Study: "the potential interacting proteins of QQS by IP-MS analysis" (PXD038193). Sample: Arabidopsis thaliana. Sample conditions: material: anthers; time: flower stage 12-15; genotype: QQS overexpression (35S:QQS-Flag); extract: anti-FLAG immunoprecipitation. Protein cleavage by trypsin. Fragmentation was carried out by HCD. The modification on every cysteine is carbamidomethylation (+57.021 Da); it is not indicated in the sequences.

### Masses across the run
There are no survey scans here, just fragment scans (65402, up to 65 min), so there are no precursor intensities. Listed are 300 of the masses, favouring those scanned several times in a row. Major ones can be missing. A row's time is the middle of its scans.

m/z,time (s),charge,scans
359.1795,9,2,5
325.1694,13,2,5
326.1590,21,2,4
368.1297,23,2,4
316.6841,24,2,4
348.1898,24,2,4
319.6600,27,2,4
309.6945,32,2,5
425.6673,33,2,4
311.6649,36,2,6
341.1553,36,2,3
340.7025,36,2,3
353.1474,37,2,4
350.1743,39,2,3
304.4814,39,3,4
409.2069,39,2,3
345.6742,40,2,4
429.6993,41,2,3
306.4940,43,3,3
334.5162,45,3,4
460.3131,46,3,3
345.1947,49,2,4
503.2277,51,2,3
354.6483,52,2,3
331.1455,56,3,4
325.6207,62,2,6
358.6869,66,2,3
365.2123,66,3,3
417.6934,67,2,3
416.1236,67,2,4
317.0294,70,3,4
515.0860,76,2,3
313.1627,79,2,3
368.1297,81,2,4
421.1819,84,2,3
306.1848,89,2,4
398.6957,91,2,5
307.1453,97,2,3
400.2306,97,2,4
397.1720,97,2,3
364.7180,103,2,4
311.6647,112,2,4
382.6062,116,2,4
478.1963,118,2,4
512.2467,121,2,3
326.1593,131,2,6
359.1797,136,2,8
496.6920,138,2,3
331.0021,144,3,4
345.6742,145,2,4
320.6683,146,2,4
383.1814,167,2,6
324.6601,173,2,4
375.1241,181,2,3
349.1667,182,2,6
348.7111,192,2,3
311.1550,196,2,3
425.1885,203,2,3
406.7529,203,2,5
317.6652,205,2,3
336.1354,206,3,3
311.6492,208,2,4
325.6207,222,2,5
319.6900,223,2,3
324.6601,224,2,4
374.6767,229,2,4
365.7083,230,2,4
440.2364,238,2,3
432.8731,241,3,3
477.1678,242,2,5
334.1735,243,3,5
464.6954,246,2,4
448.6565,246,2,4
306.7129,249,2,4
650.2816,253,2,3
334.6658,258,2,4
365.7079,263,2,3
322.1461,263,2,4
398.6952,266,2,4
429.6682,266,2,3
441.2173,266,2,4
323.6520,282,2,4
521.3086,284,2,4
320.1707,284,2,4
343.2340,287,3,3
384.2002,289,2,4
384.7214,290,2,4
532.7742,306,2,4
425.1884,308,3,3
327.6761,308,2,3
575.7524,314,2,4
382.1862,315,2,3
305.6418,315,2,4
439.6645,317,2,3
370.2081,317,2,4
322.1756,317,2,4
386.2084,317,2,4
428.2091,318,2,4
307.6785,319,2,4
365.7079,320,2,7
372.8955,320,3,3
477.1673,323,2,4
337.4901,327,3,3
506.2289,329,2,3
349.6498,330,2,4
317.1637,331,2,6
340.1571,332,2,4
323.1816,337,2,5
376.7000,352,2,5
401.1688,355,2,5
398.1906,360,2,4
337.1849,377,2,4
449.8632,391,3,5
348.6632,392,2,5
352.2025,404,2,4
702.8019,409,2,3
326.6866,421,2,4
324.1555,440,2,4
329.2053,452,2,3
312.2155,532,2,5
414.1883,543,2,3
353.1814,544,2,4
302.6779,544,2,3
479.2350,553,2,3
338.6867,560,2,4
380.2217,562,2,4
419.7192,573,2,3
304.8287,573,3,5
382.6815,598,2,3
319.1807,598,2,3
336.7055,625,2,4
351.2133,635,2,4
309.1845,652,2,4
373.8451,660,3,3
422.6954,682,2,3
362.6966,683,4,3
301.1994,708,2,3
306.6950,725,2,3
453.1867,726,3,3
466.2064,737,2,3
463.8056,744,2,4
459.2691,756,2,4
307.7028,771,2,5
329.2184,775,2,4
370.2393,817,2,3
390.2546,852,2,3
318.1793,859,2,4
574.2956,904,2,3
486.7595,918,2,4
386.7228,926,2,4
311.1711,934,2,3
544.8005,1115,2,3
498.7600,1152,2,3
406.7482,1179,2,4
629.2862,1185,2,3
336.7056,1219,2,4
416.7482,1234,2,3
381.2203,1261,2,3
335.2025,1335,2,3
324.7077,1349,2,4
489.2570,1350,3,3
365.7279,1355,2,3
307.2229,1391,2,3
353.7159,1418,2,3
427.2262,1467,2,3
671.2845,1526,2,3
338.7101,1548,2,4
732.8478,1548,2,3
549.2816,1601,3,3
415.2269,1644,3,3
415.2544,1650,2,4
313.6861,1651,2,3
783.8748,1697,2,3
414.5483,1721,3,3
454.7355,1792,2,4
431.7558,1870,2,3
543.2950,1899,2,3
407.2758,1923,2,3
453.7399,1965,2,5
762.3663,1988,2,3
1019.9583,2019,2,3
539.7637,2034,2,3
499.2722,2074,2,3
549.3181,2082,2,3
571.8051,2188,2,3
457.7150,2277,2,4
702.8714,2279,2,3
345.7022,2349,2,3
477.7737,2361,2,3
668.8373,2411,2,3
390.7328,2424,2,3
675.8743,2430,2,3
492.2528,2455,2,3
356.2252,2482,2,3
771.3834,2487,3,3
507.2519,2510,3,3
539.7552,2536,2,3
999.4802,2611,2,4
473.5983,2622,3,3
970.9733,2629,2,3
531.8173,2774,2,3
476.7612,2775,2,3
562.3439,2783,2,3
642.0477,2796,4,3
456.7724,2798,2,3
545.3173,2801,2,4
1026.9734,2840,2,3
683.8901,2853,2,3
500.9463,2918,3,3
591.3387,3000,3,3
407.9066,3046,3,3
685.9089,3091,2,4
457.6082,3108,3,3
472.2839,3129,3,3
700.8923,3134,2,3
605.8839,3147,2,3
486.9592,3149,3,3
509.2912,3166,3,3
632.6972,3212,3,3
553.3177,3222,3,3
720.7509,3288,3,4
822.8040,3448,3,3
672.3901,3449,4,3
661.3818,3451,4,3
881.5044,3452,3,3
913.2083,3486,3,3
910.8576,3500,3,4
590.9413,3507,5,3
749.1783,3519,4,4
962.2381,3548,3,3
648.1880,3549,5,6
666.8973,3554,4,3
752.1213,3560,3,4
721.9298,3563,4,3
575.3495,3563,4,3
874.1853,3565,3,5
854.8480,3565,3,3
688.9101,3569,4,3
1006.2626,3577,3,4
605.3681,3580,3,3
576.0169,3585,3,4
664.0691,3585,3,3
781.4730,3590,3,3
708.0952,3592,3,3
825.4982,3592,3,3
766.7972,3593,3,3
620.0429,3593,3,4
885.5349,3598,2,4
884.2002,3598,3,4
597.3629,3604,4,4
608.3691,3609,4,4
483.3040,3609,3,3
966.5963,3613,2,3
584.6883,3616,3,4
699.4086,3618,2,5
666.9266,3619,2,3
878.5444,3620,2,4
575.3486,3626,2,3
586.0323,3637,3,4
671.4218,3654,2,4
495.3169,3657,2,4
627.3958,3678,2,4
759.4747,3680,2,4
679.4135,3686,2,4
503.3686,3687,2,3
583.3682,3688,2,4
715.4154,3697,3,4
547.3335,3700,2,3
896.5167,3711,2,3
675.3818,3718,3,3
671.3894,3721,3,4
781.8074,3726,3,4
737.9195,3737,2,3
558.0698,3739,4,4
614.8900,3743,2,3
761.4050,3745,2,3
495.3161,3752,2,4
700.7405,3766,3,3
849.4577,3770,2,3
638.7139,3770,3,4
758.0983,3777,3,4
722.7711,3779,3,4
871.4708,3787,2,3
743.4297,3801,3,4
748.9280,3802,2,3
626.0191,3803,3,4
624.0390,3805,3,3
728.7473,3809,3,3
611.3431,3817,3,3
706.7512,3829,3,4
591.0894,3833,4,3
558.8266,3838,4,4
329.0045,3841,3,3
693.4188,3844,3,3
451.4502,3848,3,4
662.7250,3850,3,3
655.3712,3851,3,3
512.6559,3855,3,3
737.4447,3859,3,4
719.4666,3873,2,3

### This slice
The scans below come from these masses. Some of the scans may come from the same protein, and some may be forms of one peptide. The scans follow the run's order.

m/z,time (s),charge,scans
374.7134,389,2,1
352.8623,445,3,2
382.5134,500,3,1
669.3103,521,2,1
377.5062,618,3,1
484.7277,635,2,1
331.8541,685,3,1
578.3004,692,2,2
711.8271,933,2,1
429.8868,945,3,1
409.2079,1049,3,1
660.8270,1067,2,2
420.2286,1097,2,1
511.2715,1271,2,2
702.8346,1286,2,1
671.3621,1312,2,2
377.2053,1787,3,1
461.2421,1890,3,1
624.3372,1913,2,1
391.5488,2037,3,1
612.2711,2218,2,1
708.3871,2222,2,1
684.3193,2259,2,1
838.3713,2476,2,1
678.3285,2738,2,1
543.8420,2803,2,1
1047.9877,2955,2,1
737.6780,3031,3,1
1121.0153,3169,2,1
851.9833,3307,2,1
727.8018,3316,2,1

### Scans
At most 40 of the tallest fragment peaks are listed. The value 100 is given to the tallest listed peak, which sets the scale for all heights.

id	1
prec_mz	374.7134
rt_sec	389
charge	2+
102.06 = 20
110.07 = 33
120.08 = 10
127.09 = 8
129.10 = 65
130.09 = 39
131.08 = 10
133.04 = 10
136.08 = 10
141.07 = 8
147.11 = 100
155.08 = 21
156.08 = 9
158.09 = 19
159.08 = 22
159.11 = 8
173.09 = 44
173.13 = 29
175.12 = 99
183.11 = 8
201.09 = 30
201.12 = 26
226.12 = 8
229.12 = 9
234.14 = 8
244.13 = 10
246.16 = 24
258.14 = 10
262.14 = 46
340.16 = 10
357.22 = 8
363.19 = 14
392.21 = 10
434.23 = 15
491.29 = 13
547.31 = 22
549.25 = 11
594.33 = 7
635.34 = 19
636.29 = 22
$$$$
Likeliest peptide: TGVVSASK (95%)
Source protein: Ubiquitin carboxyl-terminal hydrolase 24 (UBP24, Q9FPS3)
Peak identities:
m/z 129.10: y1-H2O
m/z 130.09: y1-NH3
m/z 131.08: a2
m/z 141.07: b2-H2O
m/z 147.11: y1
m/z 159.08: b2
m/z 234.14: y2
m/z 258.14: b3
m/z 357.22: b4
m/z 392.21: y4
m/z 491.29: y5

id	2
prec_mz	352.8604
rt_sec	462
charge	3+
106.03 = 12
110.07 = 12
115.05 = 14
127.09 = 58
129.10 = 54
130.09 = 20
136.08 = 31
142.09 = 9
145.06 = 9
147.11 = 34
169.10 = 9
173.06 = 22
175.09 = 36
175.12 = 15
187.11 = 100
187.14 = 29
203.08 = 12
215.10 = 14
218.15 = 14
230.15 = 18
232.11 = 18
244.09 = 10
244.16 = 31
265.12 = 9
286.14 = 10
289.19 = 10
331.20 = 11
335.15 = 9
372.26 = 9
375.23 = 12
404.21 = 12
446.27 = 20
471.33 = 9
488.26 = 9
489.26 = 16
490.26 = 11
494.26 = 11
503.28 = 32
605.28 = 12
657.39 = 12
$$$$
Likeliest peptide: LGGGDGEVKPK (90%)
Source protein: Transmembrane protein (Q8L8Q5)
Peak identities:
m/z 129.10: y1-H2O
m/z 130.09: y1-NH3
m/z 147.11: y1
m/z 244.16: y2
m/z 372.26: y3
m/z 471.33: y4
m/z 657.39: y6

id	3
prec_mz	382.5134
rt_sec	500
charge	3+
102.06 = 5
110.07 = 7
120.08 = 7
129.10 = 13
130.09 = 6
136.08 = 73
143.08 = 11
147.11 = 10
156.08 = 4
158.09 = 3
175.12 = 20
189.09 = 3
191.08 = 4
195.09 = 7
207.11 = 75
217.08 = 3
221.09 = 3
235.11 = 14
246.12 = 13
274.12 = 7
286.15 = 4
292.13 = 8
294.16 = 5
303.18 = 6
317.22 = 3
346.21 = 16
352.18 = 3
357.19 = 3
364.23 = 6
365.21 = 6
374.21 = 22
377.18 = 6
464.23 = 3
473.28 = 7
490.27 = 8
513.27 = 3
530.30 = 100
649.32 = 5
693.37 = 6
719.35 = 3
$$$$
Likeliest peptide: SMAHDASEAVK (90%)
Source protein: Uncharacterized protein (AN1_LOCUS1673, A0A654EF97)
Peak identities:
m/z 102.06: imm(E)
m/z 110.07: imm(H)
m/z 129.10: y1-H2O
m/z 130.09: y1-NH3
m/z 147.11: y1
m/z 191.08: a2
m/z 294.16: y6-NH3++
m/z 317.22: y3
m/z 464.23: y9++
m/z 719.35: y7

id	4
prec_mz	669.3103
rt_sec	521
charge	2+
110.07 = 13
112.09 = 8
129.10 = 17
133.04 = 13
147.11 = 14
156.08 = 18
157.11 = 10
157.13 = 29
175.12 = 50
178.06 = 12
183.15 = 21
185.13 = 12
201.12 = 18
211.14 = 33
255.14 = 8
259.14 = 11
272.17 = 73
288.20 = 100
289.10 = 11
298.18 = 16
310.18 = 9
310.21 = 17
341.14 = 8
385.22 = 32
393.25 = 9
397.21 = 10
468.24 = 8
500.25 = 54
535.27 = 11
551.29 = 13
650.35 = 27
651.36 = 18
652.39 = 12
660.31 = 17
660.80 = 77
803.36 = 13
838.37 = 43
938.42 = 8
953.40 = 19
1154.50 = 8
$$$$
Likeliest peptide: RLDDSSECVTR (90%)
Source protein: Eukaryotic aspartyl protease family protein (F15G16.210, Q9M356)
Peak identities:
m/z 112.09: imm(R-NH3)
m/z 133.04: imm(C(cam))
m/z 157.11: y1-H2O
m/z 175.12: y1
m/z 259.14: y2-NH3
m/z 385.22: b3
m/z 500.25: b4
m/z 535.27: y4
m/z 660.31: prec-H2O++
m/z 660.80: prec-NH3++
m/z 803.36: b7
m/z 838.37: y7
m/z 953.40: y8

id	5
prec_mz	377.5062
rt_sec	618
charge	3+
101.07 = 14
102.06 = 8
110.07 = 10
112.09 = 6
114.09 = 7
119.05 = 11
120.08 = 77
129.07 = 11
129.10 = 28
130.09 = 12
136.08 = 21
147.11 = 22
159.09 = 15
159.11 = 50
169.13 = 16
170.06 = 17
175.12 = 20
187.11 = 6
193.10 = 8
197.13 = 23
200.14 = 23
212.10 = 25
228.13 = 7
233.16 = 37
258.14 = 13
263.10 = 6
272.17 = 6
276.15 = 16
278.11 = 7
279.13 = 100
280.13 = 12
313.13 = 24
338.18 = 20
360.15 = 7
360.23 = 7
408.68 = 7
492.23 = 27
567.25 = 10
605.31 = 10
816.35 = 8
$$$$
Likeliest peptide: SVGAGECWHK (90%)
Source protein: Serine/threonine-protein phosphatase (AT9943_LOCUS11533, A0A7G2EP35)
Peak identities:
m/z 102.06: imm(E)
m/z 110.07: imm(H)
m/z 129.10: y1-H2O
m/z 130.09: y1-NH3
m/z 147.11: y1
m/z 159.09: imm(W)
m/z 159.11: a2
m/z 187.11: b2
m/z 408.68: y6++
m/z 816.35: y6

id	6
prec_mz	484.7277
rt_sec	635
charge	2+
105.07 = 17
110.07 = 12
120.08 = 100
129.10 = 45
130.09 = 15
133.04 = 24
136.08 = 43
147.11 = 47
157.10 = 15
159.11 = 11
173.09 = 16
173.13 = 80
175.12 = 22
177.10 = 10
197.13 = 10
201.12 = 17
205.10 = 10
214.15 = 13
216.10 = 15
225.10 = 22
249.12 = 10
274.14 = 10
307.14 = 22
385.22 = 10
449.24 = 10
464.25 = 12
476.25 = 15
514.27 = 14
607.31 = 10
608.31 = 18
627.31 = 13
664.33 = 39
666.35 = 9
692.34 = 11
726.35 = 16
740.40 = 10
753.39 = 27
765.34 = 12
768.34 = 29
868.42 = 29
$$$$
Likeliest peptide: SLCTTVCK (90%)
Source protein: FGGY carbohydrate kinase domain-containing protein (C24_LOCUS19723, A0A5S9XZF4)
Peak identities:
m/z 129.10: y1-H2O
m/z 130.09: y1-NH3
m/z 133.04: imm(C(cam))
m/z 147.11: y1
m/z 173.13: a2
m/z 201.12: b2
m/z 307.14: y2
m/z 608.31: y5
m/z 768.34: y6

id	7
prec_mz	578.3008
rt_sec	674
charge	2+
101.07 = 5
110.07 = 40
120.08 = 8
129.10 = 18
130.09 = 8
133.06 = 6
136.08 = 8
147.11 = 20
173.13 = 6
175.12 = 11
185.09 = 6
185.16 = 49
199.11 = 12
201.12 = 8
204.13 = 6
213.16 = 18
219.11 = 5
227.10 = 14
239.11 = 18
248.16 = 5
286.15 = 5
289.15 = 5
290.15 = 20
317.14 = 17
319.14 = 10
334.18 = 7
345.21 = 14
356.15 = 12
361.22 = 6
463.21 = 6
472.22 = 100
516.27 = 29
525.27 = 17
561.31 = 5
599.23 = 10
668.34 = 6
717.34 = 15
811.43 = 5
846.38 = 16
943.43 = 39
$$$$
Likeliest peptide: VLPEENEPTK (99%)
Source protein: DNA damage-binding protein 1a (DDB1A, Q9M0V3) (or a close relative)
Peak identities:
m/z 129.10: y1-H2O
m/z 130.09: y1-NH3
m/z 147.11: y1
m/z 185.16: a2
m/z 199.11: PT internal
m/z 213.16: b2
m/z 227.10: PE internal
m/z 248.16: y2
m/z 345.21: y3
m/z 463.21: y8-H2O++
m/z 472.22: y8++
m/z 599.23: PEENE internal
m/z 717.34: y6
m/z 846.38: y7
m/z 943.43: y8

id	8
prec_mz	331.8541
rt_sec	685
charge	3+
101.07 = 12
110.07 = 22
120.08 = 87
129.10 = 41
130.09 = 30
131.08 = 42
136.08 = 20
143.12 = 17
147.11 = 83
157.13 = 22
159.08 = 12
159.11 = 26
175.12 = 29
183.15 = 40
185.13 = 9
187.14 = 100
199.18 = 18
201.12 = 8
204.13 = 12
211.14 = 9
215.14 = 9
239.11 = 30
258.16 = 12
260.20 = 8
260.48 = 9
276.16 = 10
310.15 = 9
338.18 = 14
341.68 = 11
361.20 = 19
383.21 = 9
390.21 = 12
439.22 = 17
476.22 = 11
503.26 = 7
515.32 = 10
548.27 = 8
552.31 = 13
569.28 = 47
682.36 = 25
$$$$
Likeliest peptide: TIPLGEHAR (50%); else TIPIGEHAR (50%)
The I/L forms fit the peaks equally well.
Source protein: DNA damage-binding protein 1a (DDB1A, Q9M0V3) (or a close relative)
Peak identities under the best match:
m/z 110.07: imm(H)
m/z 175.12: y1
m/z 187.14: a2
m/z 215.14: b2
m/z 260.48: y7+++
m/z 341.68: y6++
m/z 383.21: y3
m/z 390.21: y7++
m/z 569.28: y5
m/z 682.36: y6

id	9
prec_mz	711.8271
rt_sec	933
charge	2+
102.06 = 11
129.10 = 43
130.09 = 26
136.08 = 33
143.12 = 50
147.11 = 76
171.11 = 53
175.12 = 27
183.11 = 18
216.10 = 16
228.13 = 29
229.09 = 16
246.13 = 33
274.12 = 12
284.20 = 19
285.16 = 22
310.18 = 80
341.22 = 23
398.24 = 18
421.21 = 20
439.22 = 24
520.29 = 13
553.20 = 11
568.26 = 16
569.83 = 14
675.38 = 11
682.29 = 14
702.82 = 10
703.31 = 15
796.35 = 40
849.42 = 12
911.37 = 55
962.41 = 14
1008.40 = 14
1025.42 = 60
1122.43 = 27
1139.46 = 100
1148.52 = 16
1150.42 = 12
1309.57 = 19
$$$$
Likeliest peptide: LGINNDNNEEYK (99%)
Source protein: Uncharacterized protein (AN1_LOCUS1673, A0A654EF97)
Peak identities:
m/z 102.06: imm(E)
m/z 129.10: y1-H2O
m/z 130.09: y1-NH3
m/z 136.08: imm(Y)
m/z 143.12: a2
m/z 147.11: y1
m/z 171.11: b2
m/z 228.13: IN internal
m/z 229.09: NN internal
m/z 284.20: b3
m/z 285.16: GIN internal
m/z 310.18: y2
m/z 398.24: b4
m/z 421.21: y3-H2O
m/z 439.22: y3
m/z 568.26: y4
m/z 702.82: prec-H2O++
m/z 703.31: prec-NH3++
m/z 796.35: y6
m/z 911.37: y7
m/z 1025.42: y8
m/z 1122.43: y9-NH3
m/z 1139.46: y9
m/z 1309.57: y11

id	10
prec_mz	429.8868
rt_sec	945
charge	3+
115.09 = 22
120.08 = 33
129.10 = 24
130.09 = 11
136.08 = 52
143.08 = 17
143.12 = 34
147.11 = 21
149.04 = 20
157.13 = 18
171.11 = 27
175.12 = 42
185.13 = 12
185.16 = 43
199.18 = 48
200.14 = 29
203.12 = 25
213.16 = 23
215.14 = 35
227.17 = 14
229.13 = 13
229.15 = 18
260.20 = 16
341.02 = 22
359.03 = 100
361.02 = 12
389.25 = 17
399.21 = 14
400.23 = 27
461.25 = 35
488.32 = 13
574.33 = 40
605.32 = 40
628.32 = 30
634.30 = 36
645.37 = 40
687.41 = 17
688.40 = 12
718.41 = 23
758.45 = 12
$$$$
Likeliest peptide: NLYEQQLSHR (60%); else something unlisted (40%)
Source protein: FGGY carbohydrate kinase domain-containing protein (C24_LOCUS19723, A0A5S9XZF4), if the peptide is right
Peak identities:
m/z 136.08: imm(Y)
m/z 175.12: y1
m/z 200.14: a2
m/z 399.21: y3

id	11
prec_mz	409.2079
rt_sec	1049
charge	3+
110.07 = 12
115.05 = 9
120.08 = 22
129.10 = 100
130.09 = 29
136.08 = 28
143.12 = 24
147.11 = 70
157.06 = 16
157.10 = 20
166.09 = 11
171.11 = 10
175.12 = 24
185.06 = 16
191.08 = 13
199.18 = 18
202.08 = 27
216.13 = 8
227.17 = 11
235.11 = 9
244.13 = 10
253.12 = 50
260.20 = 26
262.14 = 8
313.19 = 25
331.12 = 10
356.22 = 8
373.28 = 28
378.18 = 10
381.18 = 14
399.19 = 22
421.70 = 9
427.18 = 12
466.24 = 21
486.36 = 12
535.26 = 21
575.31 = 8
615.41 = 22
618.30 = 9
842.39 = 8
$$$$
Likeliest peptide: GVGGLSHEQWR (99%)
Source protein: DNA damage-binding protein 1a (DDB1A, Q9M0V3) (or a close relative)
Peak identities:
m/z 110.07: imm(H)
m/z 129.10: a2
m/z 157.10: b2
m/z 175.12: y1
m/z 378.18: y5++
m/z 421.70: y6++
m/z 535.26: y9++
m/z 618.30: y4
m/z 842.39: y6

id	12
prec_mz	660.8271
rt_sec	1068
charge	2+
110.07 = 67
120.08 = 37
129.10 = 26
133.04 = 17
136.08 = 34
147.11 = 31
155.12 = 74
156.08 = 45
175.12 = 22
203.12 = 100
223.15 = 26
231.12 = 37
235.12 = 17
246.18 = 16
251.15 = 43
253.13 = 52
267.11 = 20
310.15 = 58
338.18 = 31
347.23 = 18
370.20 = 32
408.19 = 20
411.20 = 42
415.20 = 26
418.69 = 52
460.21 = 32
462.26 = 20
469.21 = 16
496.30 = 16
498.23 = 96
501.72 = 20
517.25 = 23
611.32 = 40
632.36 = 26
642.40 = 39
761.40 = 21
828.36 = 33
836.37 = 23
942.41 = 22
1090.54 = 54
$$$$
Likeliest peptide: VMSNQEAVDSIK (99%)
Source protein: Probable protein phosphatase 2C 39 (At3g15260, Q9LDA7)
Peak identities:
m/z 129.10: y1-H2O
m/z 147.11: y1
m/z 203.12: a2
m/z 231.12: b2
m/z 347.23: y3
m/z 632.36: y6
m/z 761.40: y7
m/z 1090.54: y10

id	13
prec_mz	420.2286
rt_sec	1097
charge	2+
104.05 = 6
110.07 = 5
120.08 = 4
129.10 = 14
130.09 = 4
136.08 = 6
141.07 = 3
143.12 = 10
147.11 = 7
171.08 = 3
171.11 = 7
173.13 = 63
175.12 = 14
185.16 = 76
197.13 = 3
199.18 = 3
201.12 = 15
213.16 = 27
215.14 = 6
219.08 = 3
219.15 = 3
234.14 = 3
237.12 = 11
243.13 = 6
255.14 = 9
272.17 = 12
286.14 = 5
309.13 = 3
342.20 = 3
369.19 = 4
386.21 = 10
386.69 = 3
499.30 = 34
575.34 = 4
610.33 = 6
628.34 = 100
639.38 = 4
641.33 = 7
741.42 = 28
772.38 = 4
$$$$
Likeliest peptide: TYEVSLK (90%)
Source protein: DNA damage-binding protein 1a (DDB1A, Q9M0V3) (or a close relative)
Peak identities:
m/z 129.10: y1-H2O
m/z 130.09: y1-NH3
m/z 136.08: imm(Y)
m/z 147.11: y1
m/z 215.14: y4-NH3++
m/z 237.12: a2
m/z 575.34: y5

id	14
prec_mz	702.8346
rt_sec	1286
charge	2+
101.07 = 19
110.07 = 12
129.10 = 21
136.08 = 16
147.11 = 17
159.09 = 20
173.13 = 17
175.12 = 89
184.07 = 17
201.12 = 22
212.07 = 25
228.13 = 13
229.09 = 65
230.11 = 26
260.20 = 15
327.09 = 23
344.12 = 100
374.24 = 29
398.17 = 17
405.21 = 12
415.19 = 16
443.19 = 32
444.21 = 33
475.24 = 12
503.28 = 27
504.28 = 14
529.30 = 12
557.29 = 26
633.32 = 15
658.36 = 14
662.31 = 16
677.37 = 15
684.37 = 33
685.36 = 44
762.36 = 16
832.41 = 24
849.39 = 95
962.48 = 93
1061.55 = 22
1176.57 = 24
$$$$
Likeliest peptide: NNDVISEEVTER (99%)
Source protein: Nucleosome assembly protein 1;1 (NAP1;1, Q9SZI2)
Peak identities:
m/z 173.13: IS-CO internal
m/z 175.12: y1
m/z 201.12: IS internal
m/z 212.07: b2-NH3
m/z 229.09: b2
m/z 327.09: b3-NH3
m/z 344.12: b3
m/z 405.21: y3
m/z 415.19: a4
m/z 443.19: b4
m/z 504.28: y4
m/z 633.32: y5
m/z 762.36: y6
m/z 849.39: y7
m/z 962.48: y8
m/z 1061.55: y9
m/z 1176.57: y10

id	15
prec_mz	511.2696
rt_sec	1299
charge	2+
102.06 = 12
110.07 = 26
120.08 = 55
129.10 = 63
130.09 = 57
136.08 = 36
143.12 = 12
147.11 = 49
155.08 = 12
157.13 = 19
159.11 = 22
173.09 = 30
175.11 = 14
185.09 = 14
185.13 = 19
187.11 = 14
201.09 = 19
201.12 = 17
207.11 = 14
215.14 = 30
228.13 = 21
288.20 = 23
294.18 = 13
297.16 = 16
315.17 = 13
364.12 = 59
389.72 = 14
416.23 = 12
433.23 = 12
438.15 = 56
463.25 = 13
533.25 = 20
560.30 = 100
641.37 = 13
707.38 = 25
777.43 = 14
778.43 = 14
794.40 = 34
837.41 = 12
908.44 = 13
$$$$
Likeliest peptide: GGLSFPSQTK (99%)
Source protein: Eukaryotic aspartyl protease family protein (F15G16.210, Q9M356)
Peak identities:
m/z 120.08: imm(F)
m/z 129.10: y1-H2O
m/z 130.09: y1-NH3
m/z 147.11: y1
m/z 228.13: b3
m/z 297.16: b4-H2O
m/z 315.17: b4
m/z 463.25: y4
m/z 560.30: y5
m/z 707.38: y6
m/z 794.40: y7

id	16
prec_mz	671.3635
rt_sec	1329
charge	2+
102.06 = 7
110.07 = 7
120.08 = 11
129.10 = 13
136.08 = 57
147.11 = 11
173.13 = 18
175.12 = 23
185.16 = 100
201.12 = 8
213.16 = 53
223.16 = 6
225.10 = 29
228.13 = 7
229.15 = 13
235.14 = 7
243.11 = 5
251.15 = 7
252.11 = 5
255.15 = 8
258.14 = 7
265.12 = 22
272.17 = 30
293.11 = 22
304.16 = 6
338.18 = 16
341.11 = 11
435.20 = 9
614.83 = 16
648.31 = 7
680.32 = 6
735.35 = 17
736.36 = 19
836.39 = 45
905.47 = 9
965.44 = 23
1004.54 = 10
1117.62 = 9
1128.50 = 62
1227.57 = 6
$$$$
Likeliest peptide: SHLVSLSNESLR (80%); else SHLKMRVWER (5%); else something unlisted (15%)
The evidence is split between these peptides.
Source protein: Ubiquitin carboxyl-terminal hydrolase 24 (UBP24, Q9FPS3), if the peptide is right
Peak identities under the best match:
m/z 102.06: imm(E)
m/z 110.07: imm(H)
m/z 175.12: y1
m/z 225.10: b2
m/z 338.18: b3
m/z 905.47: y8
m/z 1004.54: y9
m/z 1117.62: y10

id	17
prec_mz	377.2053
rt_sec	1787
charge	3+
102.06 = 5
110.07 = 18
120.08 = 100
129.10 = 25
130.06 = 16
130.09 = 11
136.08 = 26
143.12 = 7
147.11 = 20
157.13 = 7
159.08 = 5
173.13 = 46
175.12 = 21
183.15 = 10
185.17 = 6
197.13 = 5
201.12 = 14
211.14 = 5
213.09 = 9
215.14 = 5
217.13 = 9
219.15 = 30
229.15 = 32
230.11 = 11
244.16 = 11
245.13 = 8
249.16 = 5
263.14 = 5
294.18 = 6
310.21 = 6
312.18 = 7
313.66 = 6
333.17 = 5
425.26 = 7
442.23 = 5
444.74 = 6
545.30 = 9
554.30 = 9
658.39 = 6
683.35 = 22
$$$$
Likeliest peptide: FVSLEELHR (99%)
Source protein: F-box protein FBX14 (FBX14, Q8RWQ8)
Peak identities:
m/z 102.06: imm(E)
m/z 110.07: imm(H)
m/z 120.08: imm(F)
m/z 175.12: y1
m/z 219.15: a2
m/z 312.18: y2
m/z 333.17: y5-H2O++
m/z 425.26: y3
m/z 442.23: y7++
m/z 554.30: y4
m/z 683.35: y5

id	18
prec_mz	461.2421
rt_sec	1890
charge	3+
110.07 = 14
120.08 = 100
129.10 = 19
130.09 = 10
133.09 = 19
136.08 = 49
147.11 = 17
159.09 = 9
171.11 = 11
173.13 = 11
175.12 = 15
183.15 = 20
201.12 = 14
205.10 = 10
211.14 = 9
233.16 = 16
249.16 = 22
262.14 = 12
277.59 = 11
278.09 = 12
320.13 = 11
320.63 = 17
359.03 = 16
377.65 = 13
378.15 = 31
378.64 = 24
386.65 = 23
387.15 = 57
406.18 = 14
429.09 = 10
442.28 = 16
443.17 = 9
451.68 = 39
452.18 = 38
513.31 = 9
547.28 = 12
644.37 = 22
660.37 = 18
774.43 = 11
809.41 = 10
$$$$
Likeliest peptide: TPILWSHGIDDK (90%)
Source protein: Probable carboxylesterase SOBER1-like (At4g22300, Q8GYK2)
Peak identities:
m/z 110.07: imm(H)
m/z 129.10: y1-H2O
m/z 130.09: y1-NH3
m/z 147.11: y1
m/z 159.09: imm(W)
m/z 171.11: a2
m/z 262.14: y2
m/z 547.28: y5

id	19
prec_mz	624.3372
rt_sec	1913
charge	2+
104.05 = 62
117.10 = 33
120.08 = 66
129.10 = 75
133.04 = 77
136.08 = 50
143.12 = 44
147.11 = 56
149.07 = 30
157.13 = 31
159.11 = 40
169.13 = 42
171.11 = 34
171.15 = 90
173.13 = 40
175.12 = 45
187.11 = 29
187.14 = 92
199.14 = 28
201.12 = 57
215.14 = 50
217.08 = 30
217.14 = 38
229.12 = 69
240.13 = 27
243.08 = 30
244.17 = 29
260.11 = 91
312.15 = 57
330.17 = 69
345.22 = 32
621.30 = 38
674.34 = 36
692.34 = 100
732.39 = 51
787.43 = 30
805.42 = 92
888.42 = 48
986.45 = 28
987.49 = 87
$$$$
Likeliest peptide: IDTLLACGGLSK (99%)
Source protein: FGGY carbohydrate kinase domain-containing protein (C24_LOCUS19723, A0A5S9XZF4)
Peak identities:
m/z 129.10: y1-H2O
m/z 133.04: imm(C(cam))
m/z 147.11: y1
m/z 201.12: a2
m/z 229.12: b2
m/z 312.15: b3-H2O
m/z 330.17: b3
m/z 621.30: y6
m/z 692.34: y7
m/z 805.42: y8

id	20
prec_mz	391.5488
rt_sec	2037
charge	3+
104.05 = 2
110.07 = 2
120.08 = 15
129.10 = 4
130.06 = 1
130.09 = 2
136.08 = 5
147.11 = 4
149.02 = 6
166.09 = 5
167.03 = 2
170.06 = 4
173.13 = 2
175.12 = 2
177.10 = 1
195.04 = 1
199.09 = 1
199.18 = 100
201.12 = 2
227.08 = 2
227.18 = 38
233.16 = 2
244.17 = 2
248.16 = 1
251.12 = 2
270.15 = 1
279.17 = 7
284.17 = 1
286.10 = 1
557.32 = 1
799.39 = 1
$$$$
Likeliest peptide: FLLSAELDHK (75%); else something unlisted (25%)
Source protein: Serine/threonine-protein phosphatase (AT9943_LOCUS11533, A0A7G2EP35), if the peptide is right
Peak identities:
m/z 110.07: imm(H)
m/z 120.08: imm(F)
m/z 129.10: y1-H2O
m/z 130.09: y1-NH3
m/z 147.11: y1
m/z 233.16: a2
m/z 284.17: y2
m/z 799.39: y7

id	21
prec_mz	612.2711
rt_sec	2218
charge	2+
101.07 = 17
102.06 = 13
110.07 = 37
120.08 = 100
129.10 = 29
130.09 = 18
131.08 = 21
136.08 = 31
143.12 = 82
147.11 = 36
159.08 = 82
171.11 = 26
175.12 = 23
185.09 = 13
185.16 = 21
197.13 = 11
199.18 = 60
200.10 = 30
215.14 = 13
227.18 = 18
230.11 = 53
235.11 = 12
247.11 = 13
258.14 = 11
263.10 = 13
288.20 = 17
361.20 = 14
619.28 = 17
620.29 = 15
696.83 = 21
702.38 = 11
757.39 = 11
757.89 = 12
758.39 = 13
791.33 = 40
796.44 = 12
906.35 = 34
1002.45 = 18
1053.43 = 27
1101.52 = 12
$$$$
Likeliest peptide: GIFDGDEEWR (99%)
Source protein: Serine/threonine-protein phosphatase (AT9943_LOCUS11533, A0A7G2EP35)
Peak identities:
m/z 102.06: imm(E)
m/z 120.08: imm(F)
m/z 143.12: a2
m/z 171.11: b2
m/z 175.12: y1
m/z 361.20: y2
m/z 619.28: y4
m/z 791.33: y6
m/z 906.35: y7
m/z 1053.43: y8

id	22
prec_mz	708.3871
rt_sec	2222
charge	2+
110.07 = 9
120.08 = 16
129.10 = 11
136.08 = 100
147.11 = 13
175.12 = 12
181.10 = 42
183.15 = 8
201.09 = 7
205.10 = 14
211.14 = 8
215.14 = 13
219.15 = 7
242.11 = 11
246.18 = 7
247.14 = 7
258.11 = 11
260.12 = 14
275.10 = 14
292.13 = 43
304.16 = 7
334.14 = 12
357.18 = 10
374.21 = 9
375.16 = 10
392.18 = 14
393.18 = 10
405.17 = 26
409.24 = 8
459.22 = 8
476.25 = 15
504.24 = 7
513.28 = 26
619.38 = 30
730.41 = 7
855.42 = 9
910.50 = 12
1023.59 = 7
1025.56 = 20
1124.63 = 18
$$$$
Likeliest peptide: YQTLYQPLYVK (90%)
Source protein: Nucleosome assembly protein 1;1 (NAP1;1, Q9SZI2)
Peak identities:
m/z 129.10: y1-H2O
m/z 136.08: imm(Y)
m/z 147.11: y1
m/z 183.15: PL-CO internal
m/z 211.14: PL internal
m/z 215.14: TL internal
m/z 246.18: y2
m/z 275.10: b2-NH3
m/z 292.13: b2
m/z 374.21: PLY internal
m/z 375.16: b3-H2O
m/z 393.18: b3
m/z 409.24: y3
m/z 619.38: y5
m/z 730.41: y6-NH3
m/z 910.50: y7
m/z 1023.59: y8
m/z 1124.63: y9

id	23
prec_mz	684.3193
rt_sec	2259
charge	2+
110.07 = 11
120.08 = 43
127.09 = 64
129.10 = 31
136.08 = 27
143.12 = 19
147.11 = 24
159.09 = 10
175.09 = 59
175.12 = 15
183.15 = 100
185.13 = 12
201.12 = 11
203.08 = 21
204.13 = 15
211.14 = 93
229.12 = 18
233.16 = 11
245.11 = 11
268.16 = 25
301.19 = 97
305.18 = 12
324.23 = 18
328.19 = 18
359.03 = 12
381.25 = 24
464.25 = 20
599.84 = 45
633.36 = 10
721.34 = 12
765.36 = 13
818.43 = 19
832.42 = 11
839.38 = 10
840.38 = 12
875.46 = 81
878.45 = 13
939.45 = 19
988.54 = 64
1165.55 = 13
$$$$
Likeliest peptide: AMGTEIDWYPGK (99%)
Source protein: Nucleosome assembly protein 1;1 (NAP1;1, Q9SZI2)
Peak identities:
m/z 129.10: y1-H2O
m/z 136.08: imm(Y)
m/z 147.11: y1
m/z 159.09: imm(W)
m/z 175.09: a2
m/z 203.08: b2
m/z 204.13: y2
m/z 301.19: y3
m/z 464.25: y4
m/z 765.36: y6
m/z 878.45: y7
m/z 1165.55: y10

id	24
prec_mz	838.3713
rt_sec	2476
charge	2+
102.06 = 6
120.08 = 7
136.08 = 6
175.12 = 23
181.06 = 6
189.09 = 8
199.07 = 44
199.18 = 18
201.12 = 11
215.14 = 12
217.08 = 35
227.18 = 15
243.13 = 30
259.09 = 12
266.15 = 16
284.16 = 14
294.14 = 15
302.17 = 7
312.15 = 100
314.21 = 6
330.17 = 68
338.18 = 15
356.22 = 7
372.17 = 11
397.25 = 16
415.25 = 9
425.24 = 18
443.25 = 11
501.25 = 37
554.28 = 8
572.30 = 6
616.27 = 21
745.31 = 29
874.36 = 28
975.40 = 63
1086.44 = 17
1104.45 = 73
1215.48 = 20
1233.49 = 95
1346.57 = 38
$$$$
Likeliest peptide: ESLLEETEEDYYR (99%)
Source protein: Uncharacterized protein T12C14_230 (T12C14_230, Q9LZN7)
Peak identities:
m/z 102.06: a1
m/z 136.08: imm(Y)
m/z 175.12: y1
m/z 189.09: a2
m/z 199.07: b2-H2O
m/z 199.18: LL-CO internal
m/z 201.12: SL internal
m/z 215.14: LE-CO internal
m/z 217.08: b2
m/z 227.18: LL internal
m/z 243.13: LE internal
m/z 259.09: EE internal
m/z 302.17: a3
m/z 312.15: b3-H2O
m/z 314.21: SLL internal
m/z 330.17: b3
m/z 338.18: y2
m/z 356.22: LLE internal
m/z 372.17: LEE internal
m/z 415.25: a4
m/z 425.24: b4-H2O
m/z 443.25: b4
m/z 501.25: y3
m/z 554.28: b5-H2O
m/z 572.30: b5
m/z 616.27: y4
m/z 745.31: y5
m/z 874.36: y6
m/z 975.40: y7
m/z 1086.44: y8-H2O
m/z 1104.45: y8
m/z 1215.48: y9-H2O
m/z 1233.49: y9
m/z 1346.57: y10

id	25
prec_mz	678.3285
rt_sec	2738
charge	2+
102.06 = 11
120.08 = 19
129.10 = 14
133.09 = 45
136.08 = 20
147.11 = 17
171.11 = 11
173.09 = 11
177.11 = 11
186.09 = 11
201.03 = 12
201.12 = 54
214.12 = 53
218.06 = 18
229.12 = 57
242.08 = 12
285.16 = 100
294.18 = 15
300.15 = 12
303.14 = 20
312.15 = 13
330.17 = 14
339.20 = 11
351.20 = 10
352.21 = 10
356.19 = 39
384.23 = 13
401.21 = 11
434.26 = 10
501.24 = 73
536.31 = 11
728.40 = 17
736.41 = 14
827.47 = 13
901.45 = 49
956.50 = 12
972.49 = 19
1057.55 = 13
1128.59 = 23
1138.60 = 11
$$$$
Likeliest peptide: GCDSSLSILEFK (90%)
Source protein: Uncharacterized protein T12C14_230 (T12C14_230, Q9LZN7)
Peak identities:
m/z 102.06: imm(E)
m/z 120.08: imm(F)
m/z 129.10: y1-H2O
m/z 147.11: y1
m/z 218.06: b2
m/z 294.18: y2
m/z 536.31: y4
m/z 1138.60: y10
Likely interfering peptide: VEATEVFFSVTK, 2+, precursor 678.86. Ions: b2 229.12, b3 300.15, y4 434.26, y6 728.40, y7 827.47, y9 1057.55, y10 1128.59

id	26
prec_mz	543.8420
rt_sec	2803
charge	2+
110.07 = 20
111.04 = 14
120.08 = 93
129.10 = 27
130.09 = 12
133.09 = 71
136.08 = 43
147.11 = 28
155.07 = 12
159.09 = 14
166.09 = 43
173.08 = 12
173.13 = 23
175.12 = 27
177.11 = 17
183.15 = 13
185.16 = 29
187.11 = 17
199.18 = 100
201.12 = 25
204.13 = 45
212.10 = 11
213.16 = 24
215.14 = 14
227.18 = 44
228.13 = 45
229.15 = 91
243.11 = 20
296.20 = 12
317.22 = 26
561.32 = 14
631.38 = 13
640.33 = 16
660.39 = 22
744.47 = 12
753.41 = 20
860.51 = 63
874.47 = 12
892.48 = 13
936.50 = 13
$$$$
Likeliest peptide: LLSLVESVVK (90%)
Source protein: Immune-associated nucleotide-binding protein 9 (IAN9, F4HT21)
Peak identities:
m/z 129.10: y1-H2O
m/z 130.09: y1-NH3
m/z 147.11: y1
m/z 199.18: a2
m/z 227.18: b2
m/z 229.15: y2-NH3
m/z 296.20: b3-H2O
m/z 561.32: y5
m/z 660.39: y6
m/z 860.51: y8

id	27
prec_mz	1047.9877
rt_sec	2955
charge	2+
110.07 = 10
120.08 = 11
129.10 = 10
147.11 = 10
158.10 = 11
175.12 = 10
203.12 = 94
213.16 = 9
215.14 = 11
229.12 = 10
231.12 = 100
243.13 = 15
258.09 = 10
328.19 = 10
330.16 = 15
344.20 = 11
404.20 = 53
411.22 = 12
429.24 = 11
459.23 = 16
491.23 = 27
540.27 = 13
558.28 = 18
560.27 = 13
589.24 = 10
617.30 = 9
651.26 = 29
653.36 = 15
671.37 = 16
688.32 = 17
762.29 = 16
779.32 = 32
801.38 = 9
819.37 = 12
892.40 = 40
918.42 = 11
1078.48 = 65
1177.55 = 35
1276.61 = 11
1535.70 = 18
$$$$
Likeliest peptide: MVLDTGSDVVWLQCSPCK (99%)
Source protein: Eukaryotic aspartyl protease family protein (F15G16.210, Q9M356)
Peak identities:
m/z 129.10: y1-H2O
m/z 147.11: y1
m/z 203.12: a2
m/z 213.16: VL internal
m/z 229.12: LD internal
m/z 231.12: b2
m/z 258.09: PC internal
m/z 328.19: VLD internal
m/z 330.16: LDT internal
m/z 344.20: b3
m/z 404.20: y3
m/z 429.24: VLDT internal
m/z 459.23: b4
m/z 491.23: y4
m/z 560.27: b5
m/z 617.30: b6
m/z 651.26: y5
m/z 762.29: y6-NH3
m/z 779.32: y6
m/z 892.40: y7
m/z 918.42: b9
m/z 1078.48: y8
m/z 1177.55: y9
m/z 1276.61: y10
m/z 1535.70: y13

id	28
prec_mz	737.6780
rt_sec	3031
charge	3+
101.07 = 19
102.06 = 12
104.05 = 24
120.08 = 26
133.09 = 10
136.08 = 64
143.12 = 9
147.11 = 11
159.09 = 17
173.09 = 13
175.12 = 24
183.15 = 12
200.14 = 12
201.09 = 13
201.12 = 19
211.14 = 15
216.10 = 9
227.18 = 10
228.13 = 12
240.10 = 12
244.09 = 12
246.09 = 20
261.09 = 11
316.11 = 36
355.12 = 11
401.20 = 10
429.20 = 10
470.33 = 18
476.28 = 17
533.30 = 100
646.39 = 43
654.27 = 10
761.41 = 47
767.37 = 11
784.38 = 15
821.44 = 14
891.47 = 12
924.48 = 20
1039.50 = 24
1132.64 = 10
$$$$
Likeliest peptide: AEDLQNLMEQDYDIGSTIR (99%)
Source protein: Nucleosome assembly protein 1;1 (NAP1;1, Q9SZI2)
Peak identities:
m/z 101.07: imm(Q)
m/z 102.06: imm(E)
m/z 104.05: imm(M)
m/z 136.08: imm(Y)
m/z 173.09: a2
m/z 175.12: y1
m/z 200.14: NL-CO internal
m/z 201.09: b2
m/z 216.10: QD-CO internal
m/z 228.13: NL internal
m/z 244.09: QD internal
m/z 261.09: ME internal
m/z 316.11: b3
m/z 401.20: a4
m/z 429.20: b4
m/z 476.28: y4
m/z 533.30: y5
m/z 646.39: y6
m/z 654.27: b6-NH3
m/z 761.41: y7
m/z 784.38: b7
m/z 924.48: y8
m/z 1039.50: y9

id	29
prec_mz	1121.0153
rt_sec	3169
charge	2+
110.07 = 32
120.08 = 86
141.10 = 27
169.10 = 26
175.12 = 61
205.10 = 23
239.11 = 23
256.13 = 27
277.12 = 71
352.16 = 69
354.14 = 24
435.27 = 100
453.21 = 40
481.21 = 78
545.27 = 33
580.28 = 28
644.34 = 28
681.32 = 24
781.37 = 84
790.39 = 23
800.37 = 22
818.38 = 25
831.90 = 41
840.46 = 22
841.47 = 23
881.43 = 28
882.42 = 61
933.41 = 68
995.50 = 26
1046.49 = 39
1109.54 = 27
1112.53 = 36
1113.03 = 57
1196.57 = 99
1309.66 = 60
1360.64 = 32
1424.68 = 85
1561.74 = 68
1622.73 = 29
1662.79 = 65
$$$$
Likeliest peptide: unassigned

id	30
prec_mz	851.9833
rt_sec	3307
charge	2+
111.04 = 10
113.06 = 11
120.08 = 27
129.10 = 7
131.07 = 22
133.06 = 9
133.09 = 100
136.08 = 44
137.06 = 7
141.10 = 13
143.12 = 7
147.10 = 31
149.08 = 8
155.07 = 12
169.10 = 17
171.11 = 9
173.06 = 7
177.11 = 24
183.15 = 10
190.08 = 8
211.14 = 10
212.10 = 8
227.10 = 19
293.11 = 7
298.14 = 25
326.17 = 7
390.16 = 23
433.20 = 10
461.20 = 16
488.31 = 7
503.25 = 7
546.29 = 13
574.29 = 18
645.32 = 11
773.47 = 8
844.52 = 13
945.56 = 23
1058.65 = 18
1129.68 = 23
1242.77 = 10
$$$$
Likeliest peptide: APEYLALTASVVELVK (99%)
Source protein: Protein DJ-1 homolog D (DJ1D, Q9M8R4)
Peak identities:
m/z 129.10: y1-H2O
m/z 136.08: imm(Y)
m/z 141.10: a2
m/z 169.10: b2
m/z 298.14: b3
m/z 390.16: PEY internal
m/z 461.20: b4
m/z 488.31: y4
m/z 503.25: PEYL internal
m/z 546.29: a5
m/z 574.29: b5
m/z 645.32: b6
m/z 773.47: y7
m/z 844.52: y8
m/z 945.56: y9
m/z 1058.65: y10
m/z 1129.68: y11
m/z 1242.77: y12

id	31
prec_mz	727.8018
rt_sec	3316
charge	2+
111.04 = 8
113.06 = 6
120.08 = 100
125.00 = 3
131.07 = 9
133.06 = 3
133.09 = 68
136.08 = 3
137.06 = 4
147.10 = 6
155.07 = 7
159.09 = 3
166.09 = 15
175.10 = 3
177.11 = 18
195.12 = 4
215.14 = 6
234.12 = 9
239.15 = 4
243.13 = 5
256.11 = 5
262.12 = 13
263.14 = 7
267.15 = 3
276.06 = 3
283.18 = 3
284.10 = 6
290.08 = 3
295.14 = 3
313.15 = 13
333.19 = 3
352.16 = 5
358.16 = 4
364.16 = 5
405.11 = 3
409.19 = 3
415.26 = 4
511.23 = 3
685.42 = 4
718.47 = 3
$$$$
Likeliest peptide: LEDCESFFNFF (60%); else something unlisted (40%)
Source protein: Nucleosome assembly protein 1;1 (NAP1;1, Q9SZI2), if the peptide is right
Peak identities:
m/z 120.08: imm(F)
m/z 166.09: y1
m/z 215.14: a2
m/z 243.13: b2
m/z 295.14: y2-H2O
m/z 313.15: y2
m/z 358.16: b3
m/z 405.11: EDC internal
m/z 409.19: y3-H2O

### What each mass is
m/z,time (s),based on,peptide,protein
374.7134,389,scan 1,TGVVSASK,UBP24
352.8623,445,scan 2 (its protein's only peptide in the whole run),LGGGDGEVKPK,Transmembrane protein (Q8L8Q5) (rests on one peptide)
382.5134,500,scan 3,SMAHDASEAVK,Uncharacterized protein (A0A654EF97)
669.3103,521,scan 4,RLDDSSECVTR,F15G16.210
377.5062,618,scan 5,SVGAGECWHK,Serine/threonine-protein phosphatase (A0A7G2EP35)
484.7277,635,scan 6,SLCTTVCK,FGGY carbohydrate kinase domain-containing protein (A0A5S9XZF4)
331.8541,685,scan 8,TIPLGEHAR (I or L uncertain),DDB1A (or a close relative)
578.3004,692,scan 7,VLPEENEPTK,DDB1A (or a close relative)
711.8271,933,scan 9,LGINNDNNEEYK,Uncharacterized protein (A0A654EF97)
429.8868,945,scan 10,NLYEQQLSHR (uncertain),"FGGY carbohydrate kinase domain-containing protein (A0A5S9XZF4), if the peptide is right"
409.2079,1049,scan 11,GVGGLSHEQWR,DDB1A (or a close relative)
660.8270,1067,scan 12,VMSNQEAVDSIK,At3g15260
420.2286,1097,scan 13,TYEVSLK,DDB1A (or a close relative)
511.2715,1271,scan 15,GGLSFPSQTK,F15G16.210
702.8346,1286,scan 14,NNDVISEEVTER,NAP1;1
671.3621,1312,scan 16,SHLVSLSNESLR (uncertain),"UBP24, if the peptide is right"
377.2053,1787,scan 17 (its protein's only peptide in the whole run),FVSLEELHR,FBX14 (rests on one peptide)
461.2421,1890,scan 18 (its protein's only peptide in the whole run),TPILWSHGIDDK,At4g22300 (rests on one peptide)
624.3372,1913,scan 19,IDTLLACGGLSK,FGGY carbohydrate kinase domain-containing protein (A0A5S9XZF4)
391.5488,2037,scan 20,FLLSAELDHK (uncertain),"Serine/threonine-protein phosphatase (A0A7G2EP35), if the peptide is right"
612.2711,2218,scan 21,GIFDGDEEWR,Serine/threonine-protein phosphatase (A0A7G2EP35)
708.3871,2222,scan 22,YQTLYQPLYVK,NAP1;1
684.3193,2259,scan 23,AMGTEIDWYPGK,NAP1;1
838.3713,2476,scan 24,ESLLEETEEDYYR,Uncharacterized protein T12C14_230 (Q9LZN7)
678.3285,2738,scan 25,GCDSSLSILEFK,Uncharacterized protein T12C14_230 (Q9LZN7)
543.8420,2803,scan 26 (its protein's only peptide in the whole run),LLSLVESVVK,IAN9 (rests on one peptide)
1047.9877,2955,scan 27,MVLDTGSDVVWLQCSPCK,F15G16.210
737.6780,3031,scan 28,AEDLQNLMEQDYDIGSTIR,NAP1;1
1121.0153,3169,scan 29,unlabelled,-
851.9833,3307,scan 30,APEYLALTASVVELVK,DJ1D
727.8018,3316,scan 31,LEDCESFFNFF (uncertain),"NAP1;1, if the peptide is right"

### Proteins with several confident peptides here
- Scans 3 and 9: 2 peptides of Uncharacterized protein (AN1_LOCUS1673, A0A654EF97). These scans cover residues 46-56 and 59-70 of its 96 residues.
- Scans 4, 15 and 27: 3 peptides of Eukaryotic aspartyl protease family protein (F15G16.210, Q9M356). These scans cover residues 150-167, 197-207 and 267-276 of its 483 residues.
- Scans 5 and 21: 2 peptides of Serine/threonine-protein phosphatase (AT9943_LOCUS11533, A0A7G2EP35). These scans cover residues 440-449 and 557-566 of its 1150 residues. Scan 20 may belong here too.
- Scans 6 and 19: 2 peptides of FGGY carbohydrate kinase domain-containing protein (C24_LOCUS19723, A0A5S9XZF4). These scans cover residues 189-196 and 473-484 of its 579 residues. Scan 10 may belong here too.
- Scans 7, 8, 11 and 13: 4 peptides of DNA damage-binding protein 1a (DDB1A, Q9M0V3). These scans cover residues 192-198, 708-716, 791-800 and 1022-1032 of its 1088 residues. Each could also come from a close relative.
- Scans 14, 22, 23 and 28: 4 peptides of Nucleosome assembly protein 1;1 (NAP1;1, Q9SZI2). These scans cover residues 83-93, 137-148, 204-215 and 266-284 of its 372 residues. Scan 31 may belong here too.
- Scans 24 and 25: 2 peptides of Uncharacterized protein T12C14_230 (T12C14_230, Q9LZN7). These scans cover residues 213-225 and 322-333 of its 342 residues.